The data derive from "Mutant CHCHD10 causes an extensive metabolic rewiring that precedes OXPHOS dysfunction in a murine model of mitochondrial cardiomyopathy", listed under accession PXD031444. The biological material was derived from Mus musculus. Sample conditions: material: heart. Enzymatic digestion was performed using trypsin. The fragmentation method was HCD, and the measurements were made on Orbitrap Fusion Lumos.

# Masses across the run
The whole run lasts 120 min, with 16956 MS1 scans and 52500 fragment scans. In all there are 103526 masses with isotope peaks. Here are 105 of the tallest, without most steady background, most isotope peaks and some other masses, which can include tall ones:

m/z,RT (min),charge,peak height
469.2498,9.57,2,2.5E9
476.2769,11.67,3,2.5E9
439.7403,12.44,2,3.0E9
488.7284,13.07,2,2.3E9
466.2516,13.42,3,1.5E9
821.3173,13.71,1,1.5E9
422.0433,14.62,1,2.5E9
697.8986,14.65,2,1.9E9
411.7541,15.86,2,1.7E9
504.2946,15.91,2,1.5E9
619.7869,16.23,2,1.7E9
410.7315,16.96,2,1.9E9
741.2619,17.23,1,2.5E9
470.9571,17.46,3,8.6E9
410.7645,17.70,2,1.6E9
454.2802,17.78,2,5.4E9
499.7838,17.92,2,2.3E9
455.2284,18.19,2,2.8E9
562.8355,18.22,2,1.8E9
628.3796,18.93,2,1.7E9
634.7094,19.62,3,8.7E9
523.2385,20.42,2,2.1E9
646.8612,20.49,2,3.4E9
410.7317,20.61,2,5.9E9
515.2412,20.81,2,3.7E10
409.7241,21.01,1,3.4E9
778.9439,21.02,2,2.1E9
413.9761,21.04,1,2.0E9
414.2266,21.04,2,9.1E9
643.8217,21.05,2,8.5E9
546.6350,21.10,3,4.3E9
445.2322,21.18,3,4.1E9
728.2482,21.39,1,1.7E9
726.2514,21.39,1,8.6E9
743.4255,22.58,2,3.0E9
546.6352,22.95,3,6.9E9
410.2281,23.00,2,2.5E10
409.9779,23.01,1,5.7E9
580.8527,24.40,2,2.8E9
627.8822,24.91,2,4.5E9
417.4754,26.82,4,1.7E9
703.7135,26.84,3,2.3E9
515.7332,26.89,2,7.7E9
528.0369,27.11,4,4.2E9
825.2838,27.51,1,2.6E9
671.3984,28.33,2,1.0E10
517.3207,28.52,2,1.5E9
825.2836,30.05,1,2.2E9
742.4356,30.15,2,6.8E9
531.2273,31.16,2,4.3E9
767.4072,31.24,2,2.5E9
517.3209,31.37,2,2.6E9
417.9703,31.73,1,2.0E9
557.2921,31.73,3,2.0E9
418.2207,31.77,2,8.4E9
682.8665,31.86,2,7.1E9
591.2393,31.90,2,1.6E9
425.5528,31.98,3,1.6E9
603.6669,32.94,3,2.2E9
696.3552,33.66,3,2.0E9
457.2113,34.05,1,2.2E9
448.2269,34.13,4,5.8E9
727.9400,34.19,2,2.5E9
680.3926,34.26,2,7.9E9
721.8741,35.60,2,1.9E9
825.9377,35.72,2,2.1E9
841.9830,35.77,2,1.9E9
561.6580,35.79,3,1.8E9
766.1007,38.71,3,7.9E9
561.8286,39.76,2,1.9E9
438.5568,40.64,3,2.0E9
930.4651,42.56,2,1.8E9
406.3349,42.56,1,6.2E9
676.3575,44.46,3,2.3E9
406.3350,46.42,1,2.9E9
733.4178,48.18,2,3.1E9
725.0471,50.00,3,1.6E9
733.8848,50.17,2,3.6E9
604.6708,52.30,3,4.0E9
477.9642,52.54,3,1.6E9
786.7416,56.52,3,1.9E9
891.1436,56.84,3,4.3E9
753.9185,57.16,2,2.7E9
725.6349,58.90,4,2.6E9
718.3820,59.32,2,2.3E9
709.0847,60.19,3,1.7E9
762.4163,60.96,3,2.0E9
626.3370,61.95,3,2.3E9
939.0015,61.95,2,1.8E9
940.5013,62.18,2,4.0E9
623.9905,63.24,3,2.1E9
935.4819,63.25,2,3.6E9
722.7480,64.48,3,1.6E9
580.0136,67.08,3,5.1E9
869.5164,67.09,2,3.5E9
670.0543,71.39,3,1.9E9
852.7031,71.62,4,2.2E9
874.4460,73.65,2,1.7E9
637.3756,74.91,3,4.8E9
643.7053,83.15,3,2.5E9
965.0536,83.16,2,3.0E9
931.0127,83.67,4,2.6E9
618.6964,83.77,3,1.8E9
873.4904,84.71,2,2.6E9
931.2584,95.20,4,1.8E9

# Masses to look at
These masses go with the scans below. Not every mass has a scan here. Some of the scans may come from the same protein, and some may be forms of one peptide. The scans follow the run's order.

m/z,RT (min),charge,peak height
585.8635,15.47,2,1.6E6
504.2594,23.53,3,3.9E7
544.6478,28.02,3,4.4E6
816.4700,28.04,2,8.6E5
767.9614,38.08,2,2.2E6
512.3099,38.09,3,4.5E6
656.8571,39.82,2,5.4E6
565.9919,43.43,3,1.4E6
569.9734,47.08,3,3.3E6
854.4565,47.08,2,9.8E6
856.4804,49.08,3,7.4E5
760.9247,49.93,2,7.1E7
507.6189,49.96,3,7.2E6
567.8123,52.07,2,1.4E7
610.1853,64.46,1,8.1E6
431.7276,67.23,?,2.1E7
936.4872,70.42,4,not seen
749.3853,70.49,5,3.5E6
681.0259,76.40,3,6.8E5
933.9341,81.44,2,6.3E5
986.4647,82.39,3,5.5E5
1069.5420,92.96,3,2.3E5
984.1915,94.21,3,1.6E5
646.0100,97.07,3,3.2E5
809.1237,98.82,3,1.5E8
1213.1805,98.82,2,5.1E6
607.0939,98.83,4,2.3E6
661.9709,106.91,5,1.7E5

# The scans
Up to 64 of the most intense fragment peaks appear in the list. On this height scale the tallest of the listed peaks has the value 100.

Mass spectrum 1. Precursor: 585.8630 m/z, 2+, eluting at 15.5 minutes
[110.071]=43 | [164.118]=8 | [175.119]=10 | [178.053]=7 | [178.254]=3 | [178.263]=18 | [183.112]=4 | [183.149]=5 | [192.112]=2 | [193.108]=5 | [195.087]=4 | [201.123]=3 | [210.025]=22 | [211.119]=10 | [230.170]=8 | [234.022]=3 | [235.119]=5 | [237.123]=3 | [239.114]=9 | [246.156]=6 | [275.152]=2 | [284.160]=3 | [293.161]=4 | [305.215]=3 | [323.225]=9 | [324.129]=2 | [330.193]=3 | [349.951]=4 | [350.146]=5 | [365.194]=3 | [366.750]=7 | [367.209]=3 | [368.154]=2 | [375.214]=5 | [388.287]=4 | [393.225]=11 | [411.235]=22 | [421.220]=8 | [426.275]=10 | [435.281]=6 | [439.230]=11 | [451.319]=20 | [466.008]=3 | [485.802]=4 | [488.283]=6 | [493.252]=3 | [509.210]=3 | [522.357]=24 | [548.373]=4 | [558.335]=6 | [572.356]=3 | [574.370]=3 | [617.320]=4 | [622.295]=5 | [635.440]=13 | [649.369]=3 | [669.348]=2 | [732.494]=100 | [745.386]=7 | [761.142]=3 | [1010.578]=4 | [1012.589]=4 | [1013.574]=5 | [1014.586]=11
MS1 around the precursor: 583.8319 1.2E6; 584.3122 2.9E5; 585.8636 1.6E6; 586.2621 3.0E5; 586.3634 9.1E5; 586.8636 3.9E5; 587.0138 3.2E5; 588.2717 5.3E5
Labelled peaks:
y4	732.494
immonium H	110.071
y2	522.357
a4	411.235
y1	451.319
y3	635.440
b4	439.230
internal-TH-CO	211.119
internal-TH	239.114
b4-H2O	421.220
y4^2	366.750
y5^2	435.281
internal-HP	235.119
y6^2	485.802
b2-H2O	183.112
cleaved tag	305.215
b3-H2O	284.160
b2	201.123
b6	649.369
Plausible peptides:
- VTTHPLAK[TMTpro]	near certain, 99%
Source protein: Parkinson disease protein 7 homolog (Park7, Q99LX0)

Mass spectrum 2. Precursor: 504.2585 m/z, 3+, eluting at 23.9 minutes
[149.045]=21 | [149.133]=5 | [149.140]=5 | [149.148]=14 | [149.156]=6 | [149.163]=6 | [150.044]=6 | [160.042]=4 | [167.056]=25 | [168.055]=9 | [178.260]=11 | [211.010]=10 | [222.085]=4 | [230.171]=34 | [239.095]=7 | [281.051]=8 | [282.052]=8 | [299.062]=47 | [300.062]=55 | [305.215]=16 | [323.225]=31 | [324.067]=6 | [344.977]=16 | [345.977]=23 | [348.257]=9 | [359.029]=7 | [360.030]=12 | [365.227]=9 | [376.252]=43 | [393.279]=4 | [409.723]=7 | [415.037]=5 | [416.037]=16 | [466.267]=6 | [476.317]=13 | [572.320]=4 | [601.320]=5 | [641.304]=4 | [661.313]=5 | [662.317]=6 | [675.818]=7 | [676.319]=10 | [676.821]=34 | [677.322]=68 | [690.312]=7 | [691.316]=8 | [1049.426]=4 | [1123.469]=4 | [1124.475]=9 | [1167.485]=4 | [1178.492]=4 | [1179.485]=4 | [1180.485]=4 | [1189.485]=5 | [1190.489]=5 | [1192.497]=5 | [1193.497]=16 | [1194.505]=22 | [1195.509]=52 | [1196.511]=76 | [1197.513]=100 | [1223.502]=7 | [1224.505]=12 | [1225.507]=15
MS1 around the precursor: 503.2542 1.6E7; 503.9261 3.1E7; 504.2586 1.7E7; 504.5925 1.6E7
Labelled peaks: no assignments
Plausible peptides: none found

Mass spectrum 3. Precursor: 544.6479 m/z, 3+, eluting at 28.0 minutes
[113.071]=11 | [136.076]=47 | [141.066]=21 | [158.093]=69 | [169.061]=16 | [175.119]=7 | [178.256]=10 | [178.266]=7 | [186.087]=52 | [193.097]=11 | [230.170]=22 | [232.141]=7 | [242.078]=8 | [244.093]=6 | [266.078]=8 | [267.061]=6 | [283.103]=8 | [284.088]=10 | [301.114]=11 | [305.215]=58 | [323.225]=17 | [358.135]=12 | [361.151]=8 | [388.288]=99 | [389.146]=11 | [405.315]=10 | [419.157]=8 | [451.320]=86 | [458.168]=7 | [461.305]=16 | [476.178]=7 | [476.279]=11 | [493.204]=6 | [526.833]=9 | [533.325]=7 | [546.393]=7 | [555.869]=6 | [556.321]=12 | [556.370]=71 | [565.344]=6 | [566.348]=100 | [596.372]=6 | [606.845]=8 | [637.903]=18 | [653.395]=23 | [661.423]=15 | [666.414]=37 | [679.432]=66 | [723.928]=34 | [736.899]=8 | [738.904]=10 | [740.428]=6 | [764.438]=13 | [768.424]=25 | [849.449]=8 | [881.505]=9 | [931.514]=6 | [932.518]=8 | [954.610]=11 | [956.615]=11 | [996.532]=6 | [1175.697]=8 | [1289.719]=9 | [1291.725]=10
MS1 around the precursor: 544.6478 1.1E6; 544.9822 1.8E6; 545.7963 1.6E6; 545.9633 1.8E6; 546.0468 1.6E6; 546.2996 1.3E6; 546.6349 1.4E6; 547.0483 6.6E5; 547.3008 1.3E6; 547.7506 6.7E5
Labelled peaks:
y2	566.348
y1	451.320
y4^2	556.370
a2	158.093
y3	679.432
cleaved tag	305.215
b2	186.087
immonium Y	136.076
y6^2	666.414
y7^2	723.928
internal-DGYK[TMTpro]	768.424
internal-GYK[TMTpro]	653.395
y5^2	637.903
b2-NH3	169.061
y3-H2O	661.423
b4	358.135
b3	301.114
b3-NH3	284.088
b3-H2O	283.103
internal-K[TMTpro]L	546.393
internal-YK[TMTpro]	596.372
internal-ADG	244.093
Plausible peptides:
- NADGYK[TMTpro]LDK[TMTpro]	near certain, 99%
Source protein: Eukaryotic translation initiation factor 3 subunit B (Eif3b, Q8JZQ9)

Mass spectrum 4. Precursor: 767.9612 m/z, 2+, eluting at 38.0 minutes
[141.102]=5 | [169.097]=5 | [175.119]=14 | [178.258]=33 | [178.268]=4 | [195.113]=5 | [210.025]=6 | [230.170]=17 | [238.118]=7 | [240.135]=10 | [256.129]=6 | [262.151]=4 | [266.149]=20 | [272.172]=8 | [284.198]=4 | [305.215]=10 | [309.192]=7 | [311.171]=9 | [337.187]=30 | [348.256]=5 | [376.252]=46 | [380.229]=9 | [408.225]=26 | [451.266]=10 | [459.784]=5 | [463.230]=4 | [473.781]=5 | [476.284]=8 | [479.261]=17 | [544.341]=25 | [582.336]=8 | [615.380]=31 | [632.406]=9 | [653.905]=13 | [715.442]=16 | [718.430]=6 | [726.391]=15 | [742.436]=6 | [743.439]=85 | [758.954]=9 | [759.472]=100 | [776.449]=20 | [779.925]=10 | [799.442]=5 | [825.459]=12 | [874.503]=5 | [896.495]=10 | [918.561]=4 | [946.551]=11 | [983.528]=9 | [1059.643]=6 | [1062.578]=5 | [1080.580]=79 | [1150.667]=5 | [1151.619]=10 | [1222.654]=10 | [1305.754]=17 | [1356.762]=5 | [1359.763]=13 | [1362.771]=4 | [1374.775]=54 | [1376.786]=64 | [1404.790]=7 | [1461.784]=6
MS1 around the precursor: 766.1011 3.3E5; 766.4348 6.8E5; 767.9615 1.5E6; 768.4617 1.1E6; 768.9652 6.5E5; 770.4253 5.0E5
Labelled peaks:
y7	759.472
b4	776.449
y1	175.119
y9^2	653.905
b6	946.551
cleaved tag	305.215
precursor-H2O^2	758.954
y4	476.284
y10^2	718.430
b7	1059.643
y7-NH3	742.436
b6^2	473.781
y8	874.503
y2	262.151
internal-GLI	284.198
a6	918.561
Plausible peptides:
- VEK[TMTpro]DGLILTSR	near certain, 99%
Source protein: Parkinson disease protein 7 homolog (Park7, Q99LX0)

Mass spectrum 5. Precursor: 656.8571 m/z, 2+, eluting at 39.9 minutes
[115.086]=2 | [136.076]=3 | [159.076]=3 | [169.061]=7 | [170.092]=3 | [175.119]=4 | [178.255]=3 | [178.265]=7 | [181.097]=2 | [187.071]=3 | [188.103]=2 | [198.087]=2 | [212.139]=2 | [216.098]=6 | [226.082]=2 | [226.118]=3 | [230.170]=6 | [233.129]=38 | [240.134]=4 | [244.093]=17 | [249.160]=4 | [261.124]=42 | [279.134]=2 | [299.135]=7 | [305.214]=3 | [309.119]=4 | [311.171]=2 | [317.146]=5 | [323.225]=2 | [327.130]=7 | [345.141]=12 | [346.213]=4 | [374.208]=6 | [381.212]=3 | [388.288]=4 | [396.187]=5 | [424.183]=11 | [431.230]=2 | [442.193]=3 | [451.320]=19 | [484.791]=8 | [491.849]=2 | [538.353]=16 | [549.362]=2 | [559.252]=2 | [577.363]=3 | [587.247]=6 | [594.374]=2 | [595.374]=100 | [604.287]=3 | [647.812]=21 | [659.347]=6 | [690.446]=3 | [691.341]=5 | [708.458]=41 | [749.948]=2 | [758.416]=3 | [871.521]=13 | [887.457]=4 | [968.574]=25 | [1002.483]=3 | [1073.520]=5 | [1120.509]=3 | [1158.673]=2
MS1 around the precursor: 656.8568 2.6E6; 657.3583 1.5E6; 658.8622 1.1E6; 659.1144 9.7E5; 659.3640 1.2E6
Labelled peaks:
y3	595.374
internal-PY	261.124
y4	708.458
internal-PY-CO	233.129
y6	968.574
y1	451.320
b3	244.093
y2	538.353
y5	871.521
b4	345.141
b5-H2O	424.183
y6^2	484.791
b2-H2O	169.061
b4-H2O	327.130
internal-PYI	374.208
b6-H2O	587.247
a3	216.098
a4	317.146
y3-H2O	577.363
cleaved tag	305.214
b5	442.193
y4-H2O	690.446
b2	187.071
a2	159.076
immonium Y	136.076
internal-PYIG	431.230
b3-H2O	226.082
Plausible peptides:
- [Acetyl]-SGGTPYIGSK[TMTpro]	near certain, 99%
Source protein: Protein LSM14 homolog A (Lsm14a, Q8K2F8)

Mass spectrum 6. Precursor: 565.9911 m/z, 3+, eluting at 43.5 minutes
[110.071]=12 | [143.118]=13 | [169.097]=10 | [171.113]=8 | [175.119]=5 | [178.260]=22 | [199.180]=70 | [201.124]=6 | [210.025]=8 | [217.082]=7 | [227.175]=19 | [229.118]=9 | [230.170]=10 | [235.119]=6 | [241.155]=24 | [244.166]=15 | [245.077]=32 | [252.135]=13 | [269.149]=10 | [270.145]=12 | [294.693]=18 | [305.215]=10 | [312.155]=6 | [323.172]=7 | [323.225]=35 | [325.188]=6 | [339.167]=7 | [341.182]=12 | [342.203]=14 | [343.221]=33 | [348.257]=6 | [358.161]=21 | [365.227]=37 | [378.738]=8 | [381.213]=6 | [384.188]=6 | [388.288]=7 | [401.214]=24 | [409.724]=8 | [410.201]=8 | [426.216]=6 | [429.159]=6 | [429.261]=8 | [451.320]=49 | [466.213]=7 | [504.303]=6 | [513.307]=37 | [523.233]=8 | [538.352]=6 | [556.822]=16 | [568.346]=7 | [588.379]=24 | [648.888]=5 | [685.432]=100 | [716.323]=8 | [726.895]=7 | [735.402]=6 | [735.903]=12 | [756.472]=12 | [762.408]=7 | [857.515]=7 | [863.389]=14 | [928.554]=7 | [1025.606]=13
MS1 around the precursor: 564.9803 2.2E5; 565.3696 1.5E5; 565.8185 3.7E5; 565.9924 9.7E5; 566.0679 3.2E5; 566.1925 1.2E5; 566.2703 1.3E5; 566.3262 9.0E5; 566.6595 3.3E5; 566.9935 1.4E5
Labelled peaks:
y3	685.432
a2	199.180
y1	451.320
y7^2	513.307
y3^2	343.221
internal-DE	245.077
y2	588.379
internal-LDE	358.161
b2	227.175
y2^2	294.693
y8^2	556.822
b3	342.203
internal-PAT-H2O	252.135
y7	1025.606
immonium H	110.071
internal-PAT	270.145
internal-PATA	341.182
y4	756.472
internal-PA	169.097
cleaved tag	305.215
internal-LD	229.118
y5^2	429.261
y4^2	378.738
y6	928.554
internal-DE-CO	217.082
y5	857.515
y7-H2O^2	504.303
internal-LS	201.124
internal-PH	235.119
y11^2	735.402
Plausible peptides:
- LLDELSPATAPHK[TMTpro]	near certain, 99%
Source protein: Ferrochelatase, mitochondrial (Fech, P22315)

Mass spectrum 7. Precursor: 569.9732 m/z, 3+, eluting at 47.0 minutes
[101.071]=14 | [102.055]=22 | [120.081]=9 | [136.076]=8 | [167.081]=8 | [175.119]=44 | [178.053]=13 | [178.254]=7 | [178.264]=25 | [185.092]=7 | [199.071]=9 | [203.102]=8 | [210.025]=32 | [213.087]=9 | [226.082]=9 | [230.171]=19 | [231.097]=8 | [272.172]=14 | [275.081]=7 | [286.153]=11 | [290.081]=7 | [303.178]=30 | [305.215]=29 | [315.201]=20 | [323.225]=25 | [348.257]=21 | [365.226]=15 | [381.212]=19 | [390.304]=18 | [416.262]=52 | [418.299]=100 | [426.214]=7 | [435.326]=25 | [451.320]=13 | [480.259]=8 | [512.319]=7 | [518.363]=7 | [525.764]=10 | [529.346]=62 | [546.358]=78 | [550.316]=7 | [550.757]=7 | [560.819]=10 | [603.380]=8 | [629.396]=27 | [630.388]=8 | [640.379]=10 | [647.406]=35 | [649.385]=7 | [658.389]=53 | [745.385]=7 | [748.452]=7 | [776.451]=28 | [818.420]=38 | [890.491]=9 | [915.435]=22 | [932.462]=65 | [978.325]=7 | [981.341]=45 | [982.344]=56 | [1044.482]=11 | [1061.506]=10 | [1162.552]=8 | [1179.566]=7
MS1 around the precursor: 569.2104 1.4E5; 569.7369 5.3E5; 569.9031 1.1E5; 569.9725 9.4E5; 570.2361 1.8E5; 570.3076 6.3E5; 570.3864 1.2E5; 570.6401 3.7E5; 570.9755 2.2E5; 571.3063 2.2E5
Labelled peaks:
b1	418.299
b2	546.358
y7	932.462
y4	529.346
y5	658.389
y3	416.262
y1	175.119
y6	818.420
b3	647.406
y2	303.178
cleaved tag	305.215
b4	776.451
b3-H2O	629.396
immonium E	102.055
y7-NH3	915.435
a1	390.304
immonium Q	101.071
y2-NH3	286.153
y8-NH3	1044.482
y8	1061.506
y5-H2O	640.379
internal-TE-H2O	213.087
b5	890.491
y9	1162.552
internal-TE	231.097
internal-TE-CO	203.102
internal-C[Carbamidomethyl]E	290.081
y4-NH3	512.319
b7	1179.566
a2	518.363
internal-NC[Carbamidomethyl]	275.081
a4	748.452
Plausible peptides:
- [TMTpro]-LQTENC[Carbamidomethyl]ELLQR	near certain, 99%
Source protein: General vesicular transport factor p115 (Uso1, Q9Z1Z0)

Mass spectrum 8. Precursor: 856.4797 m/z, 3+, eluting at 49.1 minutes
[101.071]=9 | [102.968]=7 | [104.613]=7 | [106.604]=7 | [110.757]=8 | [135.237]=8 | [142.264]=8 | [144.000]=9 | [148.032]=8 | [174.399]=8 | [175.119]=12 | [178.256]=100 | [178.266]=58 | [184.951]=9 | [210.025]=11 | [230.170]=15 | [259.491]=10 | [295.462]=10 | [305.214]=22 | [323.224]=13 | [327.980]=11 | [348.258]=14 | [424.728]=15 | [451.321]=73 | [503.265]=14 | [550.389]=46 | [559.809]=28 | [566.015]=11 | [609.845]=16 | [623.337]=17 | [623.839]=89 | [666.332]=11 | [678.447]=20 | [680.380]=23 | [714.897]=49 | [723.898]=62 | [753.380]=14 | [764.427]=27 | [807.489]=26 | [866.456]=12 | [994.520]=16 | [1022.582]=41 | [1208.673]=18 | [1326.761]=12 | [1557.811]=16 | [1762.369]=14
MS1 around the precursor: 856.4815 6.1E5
Labelled peaks:
b8^2	623.839
y1	451.321
b10^2	723.898
b10-H2O^2	714.897
y2	550.389
y6	1022.582
b7^2	559.809
b11-H2O^2	764.427
y4	807.489
b9^2	680.380
cleaved tag	305.214
y3	678.447
y8	1208.673
b6^2	503.265
immonium Q	101.071
Plausible peptides:
- [TMTpro]-QRDETALQLSVSQEQVK[TMTpro]	near certain, 99%
Source protein: Thyroid hormone receptor interactor 11 (Trip11, B2RY51)

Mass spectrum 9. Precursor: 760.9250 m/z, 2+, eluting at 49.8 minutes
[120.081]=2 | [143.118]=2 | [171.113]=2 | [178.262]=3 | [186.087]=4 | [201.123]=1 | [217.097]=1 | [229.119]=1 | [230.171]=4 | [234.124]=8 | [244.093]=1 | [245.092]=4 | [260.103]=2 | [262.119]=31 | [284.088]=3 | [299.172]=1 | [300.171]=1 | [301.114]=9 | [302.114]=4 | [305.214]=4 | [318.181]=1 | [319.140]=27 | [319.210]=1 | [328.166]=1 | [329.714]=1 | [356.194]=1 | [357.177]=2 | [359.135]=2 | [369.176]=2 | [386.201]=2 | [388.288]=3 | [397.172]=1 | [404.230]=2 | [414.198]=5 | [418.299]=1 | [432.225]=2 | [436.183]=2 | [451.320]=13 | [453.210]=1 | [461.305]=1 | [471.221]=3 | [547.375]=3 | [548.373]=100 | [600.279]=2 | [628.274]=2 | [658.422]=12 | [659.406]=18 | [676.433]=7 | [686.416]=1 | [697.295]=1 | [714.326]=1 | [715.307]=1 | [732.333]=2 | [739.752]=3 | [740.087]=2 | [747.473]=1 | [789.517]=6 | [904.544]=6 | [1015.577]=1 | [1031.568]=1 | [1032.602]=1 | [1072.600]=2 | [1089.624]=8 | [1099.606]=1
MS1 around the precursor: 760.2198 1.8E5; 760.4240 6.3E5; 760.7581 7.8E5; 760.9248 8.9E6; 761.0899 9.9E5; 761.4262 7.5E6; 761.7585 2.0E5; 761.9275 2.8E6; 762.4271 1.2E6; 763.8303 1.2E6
Labelled peaks:
y2	548.373
b2	262.119
b3	319.140
y3-NH3	659.406
y1	451.320
y3-H2O	658.422
internal-GQD	301.114
y7	1089.624
a2	234.124
y3	676.433
y4	789.517
y5	904.544
internal-IGQD	414.198
b2-NH3	245.092
b3-NH3	302.114
cleaved tag	305.214
internal-GQ	186.087
immonium F	120.081
b4	432.225
a4	404.230
internal-GI	171.113
internal-GI-CO	143.118
b7	732.333
internal-QDI	357.177
y7-NH3	1072.600
b6-NH3	600.279
internal-DI-CO	201.123
b7-H2O	714.326
b7-NH3	715.307
internal-GIGQ	356.194
internal-QD	244.093
y6-NH3	1015.577
y6	1032.602
internal-FGI	318.181
internal-IGQ	299.172
internal-DI	229.119
Plausible peptides:
- NFGIGQDIQPK[TMTpro]	near certain, 99%
Source protein: Large ribosomal subunit protein eL8 (Rpl7a, P12970)

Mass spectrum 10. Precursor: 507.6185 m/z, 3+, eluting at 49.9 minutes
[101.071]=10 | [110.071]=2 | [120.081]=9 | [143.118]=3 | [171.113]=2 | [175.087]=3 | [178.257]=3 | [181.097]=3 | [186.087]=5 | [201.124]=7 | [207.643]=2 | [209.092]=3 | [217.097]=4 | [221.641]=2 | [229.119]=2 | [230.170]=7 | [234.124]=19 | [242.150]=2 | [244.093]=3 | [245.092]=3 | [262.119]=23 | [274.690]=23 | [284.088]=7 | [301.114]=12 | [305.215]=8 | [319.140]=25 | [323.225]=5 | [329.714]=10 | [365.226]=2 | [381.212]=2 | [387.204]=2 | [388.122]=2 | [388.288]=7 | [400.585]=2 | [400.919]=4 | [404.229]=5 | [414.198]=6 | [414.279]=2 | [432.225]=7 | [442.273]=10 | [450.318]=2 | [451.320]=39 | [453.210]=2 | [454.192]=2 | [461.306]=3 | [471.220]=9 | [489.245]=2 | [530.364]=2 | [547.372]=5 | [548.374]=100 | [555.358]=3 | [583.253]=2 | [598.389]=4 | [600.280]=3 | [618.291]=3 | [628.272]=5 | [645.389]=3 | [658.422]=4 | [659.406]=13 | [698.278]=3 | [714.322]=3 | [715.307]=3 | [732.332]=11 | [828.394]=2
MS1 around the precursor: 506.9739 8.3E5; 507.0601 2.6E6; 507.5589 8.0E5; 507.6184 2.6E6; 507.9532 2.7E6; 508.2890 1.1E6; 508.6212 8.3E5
The same neutral mass as scan 9, in a different charge state and at about the same time. Recurring here: that scan's b2, b3, b4, b7, y1 and y2.
Labelled peaks:
y2	548.374
y1	451.320
b3	319.140
b2	262.119
y2^2	274.690
a2	234.124
y3-NH3	659.406
internal-GQD	301.114
b7	732.332
immonium Q	101.071
immonium F	120.081
cleaved tag	305.215
b4	432.225
internal-DI-CO	201.124
internal-IGQD	414.198
internal-GQ	186.087
a4	404.229
y3-H2O	658.422
b6-NH3	600.280
b7-NH3	715.307
b2-NH3	245.092
internal-GI-CO	143.118
internal-QD	244.093
b7-H2O	714.322
internal-GI	171.113
b5	489.245
internal-DI	229.119
y2-H2O	530.364
b8-NH3	828.394
internal-IQ	242.150
Plausible peptides:
- NFGIGQDIQPK[TMTpro]	near certain, 99%
Source protein: Large ribosomal subunit protein eL8 (Rpl7a, P12970)

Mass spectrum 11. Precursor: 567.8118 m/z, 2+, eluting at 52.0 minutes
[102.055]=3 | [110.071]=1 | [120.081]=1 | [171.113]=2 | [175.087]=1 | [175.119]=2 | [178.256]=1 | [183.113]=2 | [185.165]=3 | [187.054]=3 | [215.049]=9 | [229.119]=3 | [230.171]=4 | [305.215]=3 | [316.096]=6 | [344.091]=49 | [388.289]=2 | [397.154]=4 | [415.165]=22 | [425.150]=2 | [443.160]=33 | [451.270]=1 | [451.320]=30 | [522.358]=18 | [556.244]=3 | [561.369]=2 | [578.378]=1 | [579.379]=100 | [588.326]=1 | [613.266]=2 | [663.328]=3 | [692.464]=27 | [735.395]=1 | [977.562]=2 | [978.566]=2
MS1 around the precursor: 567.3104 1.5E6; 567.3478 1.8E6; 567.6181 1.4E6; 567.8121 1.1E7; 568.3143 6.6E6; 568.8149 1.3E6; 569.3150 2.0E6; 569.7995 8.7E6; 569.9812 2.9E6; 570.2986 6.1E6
Labelled peaks:
y3	579.379
b4	443.160
y1	451.320
y4	692.464
a4	415.165
y2	522.358
b5	556.244
cleaved tag	305.215
b4-H2O	425.150
internal-LG	171.113
b6	613.266
y3-H2O	561.369
Plausible peptides:
- [Acetyl]-MGDPLGAK[TMTpro]	long shot, 25%
- [Acetyl]-MGDPGLAK[TMTpro]	long shot, 10%
- none of these	likely, 65%

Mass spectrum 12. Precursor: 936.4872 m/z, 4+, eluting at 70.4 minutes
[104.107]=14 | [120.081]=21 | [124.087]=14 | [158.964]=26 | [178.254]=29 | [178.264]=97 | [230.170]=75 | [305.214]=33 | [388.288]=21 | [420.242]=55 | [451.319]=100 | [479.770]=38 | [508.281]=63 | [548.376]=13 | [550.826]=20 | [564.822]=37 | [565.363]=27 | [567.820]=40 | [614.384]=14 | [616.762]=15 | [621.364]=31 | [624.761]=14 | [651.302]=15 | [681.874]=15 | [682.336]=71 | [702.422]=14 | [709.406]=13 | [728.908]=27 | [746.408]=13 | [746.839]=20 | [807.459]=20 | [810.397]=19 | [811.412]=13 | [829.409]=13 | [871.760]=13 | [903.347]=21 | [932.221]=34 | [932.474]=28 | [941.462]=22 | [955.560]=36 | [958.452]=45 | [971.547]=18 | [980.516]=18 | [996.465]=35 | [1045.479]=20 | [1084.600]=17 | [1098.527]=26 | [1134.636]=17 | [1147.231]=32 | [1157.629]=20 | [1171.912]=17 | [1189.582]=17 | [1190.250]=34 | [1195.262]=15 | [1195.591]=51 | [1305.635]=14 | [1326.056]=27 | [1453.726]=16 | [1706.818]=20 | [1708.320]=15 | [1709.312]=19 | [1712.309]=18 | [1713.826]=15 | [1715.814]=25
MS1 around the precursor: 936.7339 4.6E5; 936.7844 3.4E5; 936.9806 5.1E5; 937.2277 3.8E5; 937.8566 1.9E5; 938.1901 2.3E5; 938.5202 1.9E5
Labelled peaks:
y1	451.319
b3	682.336
b1	420.242
b5	958.452
y6^2	567.820
precursor-NH3^4	932.221
cleaved tag	305.214
precursor-NH3^4 isotope	932.474
y2	565.363
immonium F	120.081
b6	1045.479
y13^2	1157.629
y6	1134.636
y8^2	681.874
y3	702.422
b4	829.409
Plausible peptides:
- [TMTpro]-DFDFESANAQFNK[TMTpro]EEIDREFHNK[TMTpro]	very likely, 90%
Source protein: Protein LSM14 homolog A (Lsm14a, Q8K2F8)

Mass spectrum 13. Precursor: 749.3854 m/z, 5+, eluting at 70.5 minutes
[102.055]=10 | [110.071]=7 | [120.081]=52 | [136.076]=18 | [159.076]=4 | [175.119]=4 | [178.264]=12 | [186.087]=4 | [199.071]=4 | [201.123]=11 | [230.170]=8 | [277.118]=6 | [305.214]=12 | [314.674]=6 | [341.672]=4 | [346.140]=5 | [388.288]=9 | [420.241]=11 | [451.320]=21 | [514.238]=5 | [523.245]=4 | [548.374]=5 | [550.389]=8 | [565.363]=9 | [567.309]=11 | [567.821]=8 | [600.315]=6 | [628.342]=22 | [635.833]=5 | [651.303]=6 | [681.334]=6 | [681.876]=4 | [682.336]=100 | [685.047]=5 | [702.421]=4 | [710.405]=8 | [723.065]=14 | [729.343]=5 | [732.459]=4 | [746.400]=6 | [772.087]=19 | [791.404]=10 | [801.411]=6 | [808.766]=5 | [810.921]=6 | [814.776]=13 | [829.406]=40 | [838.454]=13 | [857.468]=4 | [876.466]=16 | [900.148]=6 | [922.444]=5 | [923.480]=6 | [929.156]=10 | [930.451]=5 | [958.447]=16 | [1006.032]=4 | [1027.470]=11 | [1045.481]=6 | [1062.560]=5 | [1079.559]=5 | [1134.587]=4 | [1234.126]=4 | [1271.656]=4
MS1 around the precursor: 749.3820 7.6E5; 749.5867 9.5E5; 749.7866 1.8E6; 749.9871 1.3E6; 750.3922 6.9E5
Same neutral mass as scan 12, at another charge and at about the same time. The peaks in common include scan 12's b4, b5, b6, y1, y2, y3, y6^2 and y8^2.
Labelled peaks:
b3	682.336
immonium F	120.081
b4	829.406
y1	451.320
y13^3	772.087
y16^3	876.466
b5	958.447
y12^3	723.065
y15^3	838.454
y14^3	814.776
cleaved tag	305.214
b6-H2O	1027.470
b2	567.309
b1	420.241
y18^3	929.156
immonium E	102.055
y2	565.363
y6^2	567.821
immonium H	110.071
y9^2	746.400
b6	1045.481
internal-FE	277.118
y17^3	900.148
a4	801.411
y10^2	810.921
y11^3	685.047
a5	930.451
y3	702.421
y8^2	681.876
internal-AN	186.087
internal-SA	159.076
Plausible peptides:
- [TMTpro]-DFDFESANAQFNK[TMTpro]EEIDREFHNK[TMTpro]	near certain, 99%
Source protein: Protein LSM14 homolog A (Lsm14a, Q8K2F8)

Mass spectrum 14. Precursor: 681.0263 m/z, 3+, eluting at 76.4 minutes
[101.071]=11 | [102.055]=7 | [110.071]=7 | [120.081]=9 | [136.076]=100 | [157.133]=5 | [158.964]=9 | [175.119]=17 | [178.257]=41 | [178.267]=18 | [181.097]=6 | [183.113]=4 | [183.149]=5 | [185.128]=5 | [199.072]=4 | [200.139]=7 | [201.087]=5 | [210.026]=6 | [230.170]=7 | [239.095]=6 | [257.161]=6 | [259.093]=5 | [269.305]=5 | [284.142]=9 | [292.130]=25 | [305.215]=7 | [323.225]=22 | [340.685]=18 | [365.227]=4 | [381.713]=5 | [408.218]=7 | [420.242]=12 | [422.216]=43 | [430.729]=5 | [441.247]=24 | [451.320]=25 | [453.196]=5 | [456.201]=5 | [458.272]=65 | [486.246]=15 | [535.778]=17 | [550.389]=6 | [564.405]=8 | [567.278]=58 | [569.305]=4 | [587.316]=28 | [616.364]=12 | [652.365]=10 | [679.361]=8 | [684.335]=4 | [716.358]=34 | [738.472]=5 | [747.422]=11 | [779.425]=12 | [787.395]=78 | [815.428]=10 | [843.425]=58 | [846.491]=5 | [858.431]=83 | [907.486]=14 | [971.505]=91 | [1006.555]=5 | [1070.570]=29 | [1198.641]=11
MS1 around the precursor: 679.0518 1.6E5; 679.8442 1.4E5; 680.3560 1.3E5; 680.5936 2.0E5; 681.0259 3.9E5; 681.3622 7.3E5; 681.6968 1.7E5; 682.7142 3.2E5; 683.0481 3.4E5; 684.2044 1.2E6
Labelled peaks:
immonium Y	136.076
y8	858.431
y7	787.395
y4	458.272
b2	567.278
b4	843.425
y6	716.358
y5	587.316
internal-YQ	292.130
y4-NH3	441.247
y1	175.119
b5-CH4SO	907.486
b3-CH4SO	616.364
b4-CH4SO	779.425
b1	420.242
y11	1198.641
immonium Q	101.071
a4	815.428
a3	652.365
cleaved tag	305.215
immonium E	102.055
y2-NH3	257.161
internal-AE	201.087
internal-EE	259.093
internal-LA	185.128
b6-CH4SO	1006.555
internal-LA-CO	157.133
y5-H2O	569.305
Plausible peptides:
- [TMTpro]-DM[Oxidation]LYQVLAAEEPSVR	near certain, 99%
Source protein: Sepiapterin reductase (Spr, Q64105)

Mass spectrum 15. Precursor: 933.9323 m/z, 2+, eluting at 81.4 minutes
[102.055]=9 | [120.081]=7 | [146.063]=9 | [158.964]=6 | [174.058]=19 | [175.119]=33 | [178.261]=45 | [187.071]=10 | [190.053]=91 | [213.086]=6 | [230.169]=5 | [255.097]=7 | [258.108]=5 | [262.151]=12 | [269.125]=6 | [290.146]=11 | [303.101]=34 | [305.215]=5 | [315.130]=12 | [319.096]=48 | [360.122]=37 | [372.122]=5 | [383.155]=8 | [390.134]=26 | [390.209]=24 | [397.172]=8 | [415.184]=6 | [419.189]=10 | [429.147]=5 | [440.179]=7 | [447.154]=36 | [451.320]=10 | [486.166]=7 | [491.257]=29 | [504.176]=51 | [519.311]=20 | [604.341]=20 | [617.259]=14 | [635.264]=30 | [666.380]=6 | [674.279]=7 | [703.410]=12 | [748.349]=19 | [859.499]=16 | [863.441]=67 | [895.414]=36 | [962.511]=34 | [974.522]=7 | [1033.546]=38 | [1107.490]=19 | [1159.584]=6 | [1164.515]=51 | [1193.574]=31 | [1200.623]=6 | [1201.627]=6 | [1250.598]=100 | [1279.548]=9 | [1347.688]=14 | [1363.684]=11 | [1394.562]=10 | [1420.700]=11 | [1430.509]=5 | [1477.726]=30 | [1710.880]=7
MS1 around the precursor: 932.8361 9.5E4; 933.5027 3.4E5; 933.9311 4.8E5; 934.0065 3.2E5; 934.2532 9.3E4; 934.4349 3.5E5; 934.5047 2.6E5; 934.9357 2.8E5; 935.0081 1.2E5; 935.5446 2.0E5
Labelled peaks:
y12	1250.598
b1	190.053
y8	863.441
b5	504.176
b2	319.096
y10	1033.546
b4	447.154
y9	962.511
y1	175.119
y11	1193.574
y15	1477.726
y5	491.257
b3	390.134
y4	390.209
y6	604.341
b6	617.259
internal-EAGG	315.130
y2	262.151
y7	703.410
y14	1420.700
y13	1363.684
immonium E	102.055
b4-CH4SO	383.155
b5-H2O	486.166
b5-CH4SO	440.179
b2-CH4SO	255.097
b7	674.279
b4-H2O	429.147
internal-EAG	258.108
b3-H2O	372.122
Plausible peptides:
- [Acetyl]-M[Oxidation]EAGGLGC[Carbamidomethyl]AVC[Carbamidomethyl]VLTGASR	near certain, 99%
Source protein: a variant or close relative of Sepiapterin reductase (Spr, Q64105)

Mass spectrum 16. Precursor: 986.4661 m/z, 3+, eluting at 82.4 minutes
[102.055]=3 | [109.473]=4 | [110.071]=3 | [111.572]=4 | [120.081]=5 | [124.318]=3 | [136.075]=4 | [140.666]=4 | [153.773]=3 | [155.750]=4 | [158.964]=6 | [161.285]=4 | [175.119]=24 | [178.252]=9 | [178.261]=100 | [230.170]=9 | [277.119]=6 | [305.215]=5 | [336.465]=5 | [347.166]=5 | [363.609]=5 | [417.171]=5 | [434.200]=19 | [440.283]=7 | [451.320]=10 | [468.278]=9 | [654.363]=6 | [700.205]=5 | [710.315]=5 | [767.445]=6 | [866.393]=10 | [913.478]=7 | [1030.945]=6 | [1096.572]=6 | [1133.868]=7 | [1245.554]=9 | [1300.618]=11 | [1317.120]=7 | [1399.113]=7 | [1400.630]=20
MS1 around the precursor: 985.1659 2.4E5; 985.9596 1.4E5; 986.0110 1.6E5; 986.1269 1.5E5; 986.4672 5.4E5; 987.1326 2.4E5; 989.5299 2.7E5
Labelled peaks:
y1	175.119
y4	434.200
y11	1300.618
y14^2	866.393
b1	468.278
a1	440.283
b2	654.363
b6	1096.572
b3	767.445
y17^2	1030.945
y6	710.315
y4-NH3	417.171
cleaved tag	305.215
y3	347.166
immonium F	120.081
immonium Y	136.075
immonium E	102.055
Plausible peptides:
- [TMTpro]-YWLEEAEC[Carbamidomethyl]RDQYSVIFESGDR with an M+1 precursor	near certain, 99%
Source protein: Eukaryotic translation initiation factor 3 subunit B (Eif3b, Q8JZQ9)

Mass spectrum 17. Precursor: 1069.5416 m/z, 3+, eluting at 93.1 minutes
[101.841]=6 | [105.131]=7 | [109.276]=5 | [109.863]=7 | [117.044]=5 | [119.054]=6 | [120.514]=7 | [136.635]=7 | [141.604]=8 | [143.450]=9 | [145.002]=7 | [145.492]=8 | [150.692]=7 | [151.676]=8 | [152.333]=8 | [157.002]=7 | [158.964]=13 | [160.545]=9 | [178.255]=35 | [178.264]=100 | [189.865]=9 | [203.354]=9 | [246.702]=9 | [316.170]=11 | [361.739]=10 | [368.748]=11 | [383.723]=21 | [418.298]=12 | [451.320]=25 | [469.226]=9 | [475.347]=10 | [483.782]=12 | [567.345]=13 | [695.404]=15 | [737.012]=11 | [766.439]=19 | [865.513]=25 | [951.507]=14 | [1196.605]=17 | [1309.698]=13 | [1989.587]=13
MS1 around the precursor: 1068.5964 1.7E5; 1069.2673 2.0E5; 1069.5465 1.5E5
Labelled peaks:
b5	865.513
y1	451.320
b4	766.439
b8	1196.605
b3	695.404
y7	951.507
b9	1309.698
b2	567.345
Plausible peptides:
- [TMTpro]-VYQAVTDDLPAAFVDGTTSGGDGDVK[TMTpro]	very likely, 90%
Source protein: Repulsive guidance molecule B (Rgmb, Q7TQ33)

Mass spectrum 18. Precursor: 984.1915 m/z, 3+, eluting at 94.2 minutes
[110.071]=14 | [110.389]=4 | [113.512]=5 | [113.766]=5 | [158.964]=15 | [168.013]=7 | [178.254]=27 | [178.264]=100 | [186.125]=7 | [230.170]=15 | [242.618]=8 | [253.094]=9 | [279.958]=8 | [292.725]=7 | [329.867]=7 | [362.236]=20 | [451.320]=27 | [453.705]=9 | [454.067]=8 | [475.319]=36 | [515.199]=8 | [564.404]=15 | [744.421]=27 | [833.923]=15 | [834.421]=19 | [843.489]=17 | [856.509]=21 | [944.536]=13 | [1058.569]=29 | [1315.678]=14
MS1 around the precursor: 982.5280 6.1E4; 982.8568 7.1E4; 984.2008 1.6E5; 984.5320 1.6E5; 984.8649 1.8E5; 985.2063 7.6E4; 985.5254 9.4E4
Labelled peaks:
b2	475.319
b8	1058.569
b5	744.421
y1	451.320
y4	856.509
b1	362.236
b13^2 isotope	834.421
b6	843.489
b13^2	833.923
y2	564.404
b10	1315.678
immonium H	110.071
b7	944.536
internal-HD	253.094
Plausible peptides:
- [TMTpro]-GLPGDVTNQEVHDLLSDYELK[TMTpro]	near certain, 99%
Source protein: Ribonucleoprotein PTB-binding 1 (Raver1, Q9CW46)

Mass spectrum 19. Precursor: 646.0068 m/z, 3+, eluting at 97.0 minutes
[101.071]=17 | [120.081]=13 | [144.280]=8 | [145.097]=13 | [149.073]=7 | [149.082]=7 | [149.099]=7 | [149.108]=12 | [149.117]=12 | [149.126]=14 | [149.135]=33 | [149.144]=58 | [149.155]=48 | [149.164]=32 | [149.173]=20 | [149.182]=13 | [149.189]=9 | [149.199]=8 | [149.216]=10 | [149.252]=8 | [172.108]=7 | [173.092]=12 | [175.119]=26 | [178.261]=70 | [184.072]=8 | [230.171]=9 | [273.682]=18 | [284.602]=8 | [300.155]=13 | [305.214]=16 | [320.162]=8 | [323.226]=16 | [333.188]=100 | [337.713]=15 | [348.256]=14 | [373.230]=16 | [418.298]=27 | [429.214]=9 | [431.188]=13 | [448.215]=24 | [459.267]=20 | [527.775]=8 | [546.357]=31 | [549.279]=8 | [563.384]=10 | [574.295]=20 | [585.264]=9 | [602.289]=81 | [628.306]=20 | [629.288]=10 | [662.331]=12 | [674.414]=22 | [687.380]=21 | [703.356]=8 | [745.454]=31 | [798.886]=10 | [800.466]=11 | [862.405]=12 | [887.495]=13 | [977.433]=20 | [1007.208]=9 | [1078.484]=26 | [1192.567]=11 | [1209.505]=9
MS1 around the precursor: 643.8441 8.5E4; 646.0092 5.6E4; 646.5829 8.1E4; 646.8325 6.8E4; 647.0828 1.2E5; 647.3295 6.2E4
Labelled peaks:
b4	745.454
b2	546.357
b1	418.298
y9	1078.484
y1	175.119
b3	674.414
y8	977.433
immonium Q	101.071
cleaved tag	305.214
y7	862.405
y5	662.331
Plausible peptides:
- [TMTpro]-LQQALTDAENEIMR	very likely, 90%
Source protein: Thyroid hormone receptor interactor 11 (Trip11, B2RY51)

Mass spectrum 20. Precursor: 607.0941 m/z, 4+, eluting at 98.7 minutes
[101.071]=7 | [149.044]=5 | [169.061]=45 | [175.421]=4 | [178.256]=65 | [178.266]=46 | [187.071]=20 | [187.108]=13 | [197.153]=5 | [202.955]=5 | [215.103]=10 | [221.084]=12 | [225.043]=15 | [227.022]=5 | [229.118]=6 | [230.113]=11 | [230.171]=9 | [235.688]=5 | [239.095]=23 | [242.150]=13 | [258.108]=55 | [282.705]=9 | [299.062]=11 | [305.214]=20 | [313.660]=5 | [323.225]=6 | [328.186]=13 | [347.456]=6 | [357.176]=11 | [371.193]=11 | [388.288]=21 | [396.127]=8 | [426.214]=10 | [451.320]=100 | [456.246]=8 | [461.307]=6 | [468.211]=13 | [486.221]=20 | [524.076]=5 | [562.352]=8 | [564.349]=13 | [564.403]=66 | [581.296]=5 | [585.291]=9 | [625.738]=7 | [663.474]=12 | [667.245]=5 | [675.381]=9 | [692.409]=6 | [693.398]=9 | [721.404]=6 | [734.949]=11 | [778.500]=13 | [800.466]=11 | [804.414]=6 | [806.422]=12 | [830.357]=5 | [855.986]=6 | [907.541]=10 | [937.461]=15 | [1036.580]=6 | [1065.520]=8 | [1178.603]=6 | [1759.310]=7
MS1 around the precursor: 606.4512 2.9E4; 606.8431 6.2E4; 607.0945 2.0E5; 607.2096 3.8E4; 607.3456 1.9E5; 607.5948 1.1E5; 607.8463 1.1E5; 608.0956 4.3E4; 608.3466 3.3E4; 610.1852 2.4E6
Labelled peaks:
y1	451.320
y2	564.403
b3	258.108
b2-H2O	169.061
cleaved tag	305.214
b5	486.221
b2	187.071
internal-DV-CO	187.108
internal-LQ	242.150
y4	778.500
internal-MK[TMTpro]	564.349
b5-H2O	468.211
internal-LDV	328.186
internal-K[TMTpro]EED	806.422
y3	663.474
y7^2	734.949
y8^2	800.466
a3	230.113
internal-GALD	357.176
b4	371.193
y5	907.541
internal-DV	215.103
b6	585.291
y2^2	282.705
internal-DVLQ	456.246
internal-K[TMTpro]E	562.352
immonium Q	101.071
internal-QMK[TMTpro]	692.409
internal-LD	229.118
y9-NH3^2	855.986
y6	1036.580
Plausible peptides:
- [Acetyl]-SGALDVLQMK[TMTpro]EEDVLK[TMTpro]	near certain, 99%
Source protein: Small ribosomal subunit protein uS2 (Rpsa, P14206)

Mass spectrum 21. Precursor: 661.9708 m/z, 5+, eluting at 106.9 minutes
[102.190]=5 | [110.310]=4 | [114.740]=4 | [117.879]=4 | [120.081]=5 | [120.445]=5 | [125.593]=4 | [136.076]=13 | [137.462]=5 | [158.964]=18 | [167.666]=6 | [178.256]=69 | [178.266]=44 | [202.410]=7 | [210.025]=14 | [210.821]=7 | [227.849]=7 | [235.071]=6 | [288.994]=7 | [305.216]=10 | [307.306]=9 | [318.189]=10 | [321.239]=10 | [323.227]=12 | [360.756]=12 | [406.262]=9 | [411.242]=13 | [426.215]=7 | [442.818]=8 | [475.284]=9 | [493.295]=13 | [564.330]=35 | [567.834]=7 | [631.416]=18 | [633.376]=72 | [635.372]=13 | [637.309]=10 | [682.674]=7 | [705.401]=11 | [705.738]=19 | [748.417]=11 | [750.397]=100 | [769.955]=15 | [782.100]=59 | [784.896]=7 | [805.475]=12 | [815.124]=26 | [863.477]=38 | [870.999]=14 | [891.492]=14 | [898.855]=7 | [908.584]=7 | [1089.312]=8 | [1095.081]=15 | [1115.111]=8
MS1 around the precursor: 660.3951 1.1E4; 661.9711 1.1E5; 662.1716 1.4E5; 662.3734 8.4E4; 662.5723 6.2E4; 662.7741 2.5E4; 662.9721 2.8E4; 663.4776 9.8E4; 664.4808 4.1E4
Labelled peaks:
b5	750.397
y13^3	633.376
y17^3	782.100
b6	863.477
b3	564.330
y18^3	815.124
y15^3 isotope	705.738
y8^2	631.416
b2	493.295
b4	635.372
y3^2	360.756
y15^3	705.401
y16^3	748.417
cleaved tag	305.216
b1	406.262
b2-H2O	475.284
Plausible peptides:
- [TMTpro]-TSAADLVTETDHRVEDLIVSELRK[TMTpro]	near certain, 99%
Source protein: Inositol monophosphatase 2 (Impa2, Q91UZ5)

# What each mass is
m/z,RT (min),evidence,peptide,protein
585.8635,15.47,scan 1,VTTHPLAK[TMTpro],Park7
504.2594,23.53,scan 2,unknown,-
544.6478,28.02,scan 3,NADGYK[TMTpro]LDK[TMTpro],Eif3b
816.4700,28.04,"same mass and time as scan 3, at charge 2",NADGYK[TMTpro]LDK[TMTpro],Eif3b
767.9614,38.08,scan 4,VEK[TMTpro]DGLILTSR,Park7
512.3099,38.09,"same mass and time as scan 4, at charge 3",VEK[TMTpro]DGLILTSR,Park7
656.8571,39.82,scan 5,[Acetyl]-SGGTPYIGSK[TMTpro],Lsm14a
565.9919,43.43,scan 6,LLDELSPATAPHK[TMTpro],Fech
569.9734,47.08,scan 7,[TMTpro]-LQTENC[Carbamidomethyl]ELLQR,Uso1
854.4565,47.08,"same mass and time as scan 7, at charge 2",[TMTpro]-LQTENC[Carbamidomethyl]ELLQR,Uso1
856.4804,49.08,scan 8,[TMTpro]-QRDETALQLSVSQEQVK[TMTpro],Trip11
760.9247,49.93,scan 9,NFGIGQDIQPK[TMTpro],Rpl7a
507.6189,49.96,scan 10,NFGIGQDIQPK[TMTpro],Rpl7a
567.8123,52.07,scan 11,[Acetyl]-MGDPLGAK[TMTpro] (only a guess),-
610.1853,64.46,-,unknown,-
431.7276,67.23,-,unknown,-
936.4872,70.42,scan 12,[TMTpro]-DFDFESANAQFNK[TMTpro]EEIDREFHNK[TMTpro],Lsm14a
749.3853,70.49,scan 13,[TMTpro]-DFDFESANAQFNK[TMTpro]EEIDREFHNK[TMTpro],Lsm14a
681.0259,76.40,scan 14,[TMTpro]-DM[Oxidation]LYQVLAAEEPSVR,Spr
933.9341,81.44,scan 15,[Acetyl]-M[Oxidation]EAGGLGC[Carbamidomethyl]AVC[Carbamidomethyl]VLTGASR,a variant or close relative of Spr
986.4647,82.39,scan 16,[TMTpro]-YWLEEAEC[Carbamidomethyl]RDQYSVIFESGDR with an M+1 precursor,Eif3b
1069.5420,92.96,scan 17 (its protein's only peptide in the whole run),[TMTpro]-VYQAVTDDLPAAFVDGTTSGGDGDVK[TMTpro],Rgmb (rests on one peptide)
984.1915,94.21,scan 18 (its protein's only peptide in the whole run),[TMTpro]-GLPGDVTNQEVHDLLSDYELK[TMTpro],Raver1 (rests on one peptide)
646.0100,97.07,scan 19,[TMTpro]-LQQALTDAENEIMR,Trip11
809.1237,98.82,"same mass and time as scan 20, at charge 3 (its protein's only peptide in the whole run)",[Acetyl]-SGALDVLQMK[TMTpro]EEDVLK[TMTpro],Rpsa (rests on one peptide)
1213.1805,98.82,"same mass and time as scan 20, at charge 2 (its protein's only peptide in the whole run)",[Acetyl]-SGALDVLQMK[TMTpro]EEDVLK[TMTpro],Rpsa (rests on one peptide)
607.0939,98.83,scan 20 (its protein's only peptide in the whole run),[Acetyl]-SGALDVLQMK[TMTpro]EEDVLK[TMTpro],Rpsa (rests on one peptide)
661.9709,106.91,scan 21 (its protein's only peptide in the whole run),[TMTpro]-TSAADLVTETDHRVEDLIVSELRK[TMTpro],Impa2 (rests on one peptide)

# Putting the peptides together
- Scans 1 and 4: 2 peptides of Parkinson disease protein 7 homolog (Park7, Q99LX0). These scans cover residues 123-130 and 146-156 of its 189 residues.
- Scans 3 and 16: 2 peptides of Eukaryotic translation initiation factor 3 subunit B (Eif3b, Q8JZQ9). These scans cover residues 238-246 and 284-304 of its 803 residues.
- Scans 5, 12 and 13: 2 peptides of Protein LSM14 homolog A (Lsm14a, Q8K2F8). These scans cover residues 2-11 and 294-316 of its 462 residues.
- Scans 8 and 19: 2 peptides of Thyroid hormone receptor interactor 11 (Trip11, B2RY51). These scans cover residues 390-403 and 1648-1664 of its 1976 residues.
- Scans 14 and 15: 2 peptides of Sepiapterin reductase (Spr, Q64105) or of its close relatives.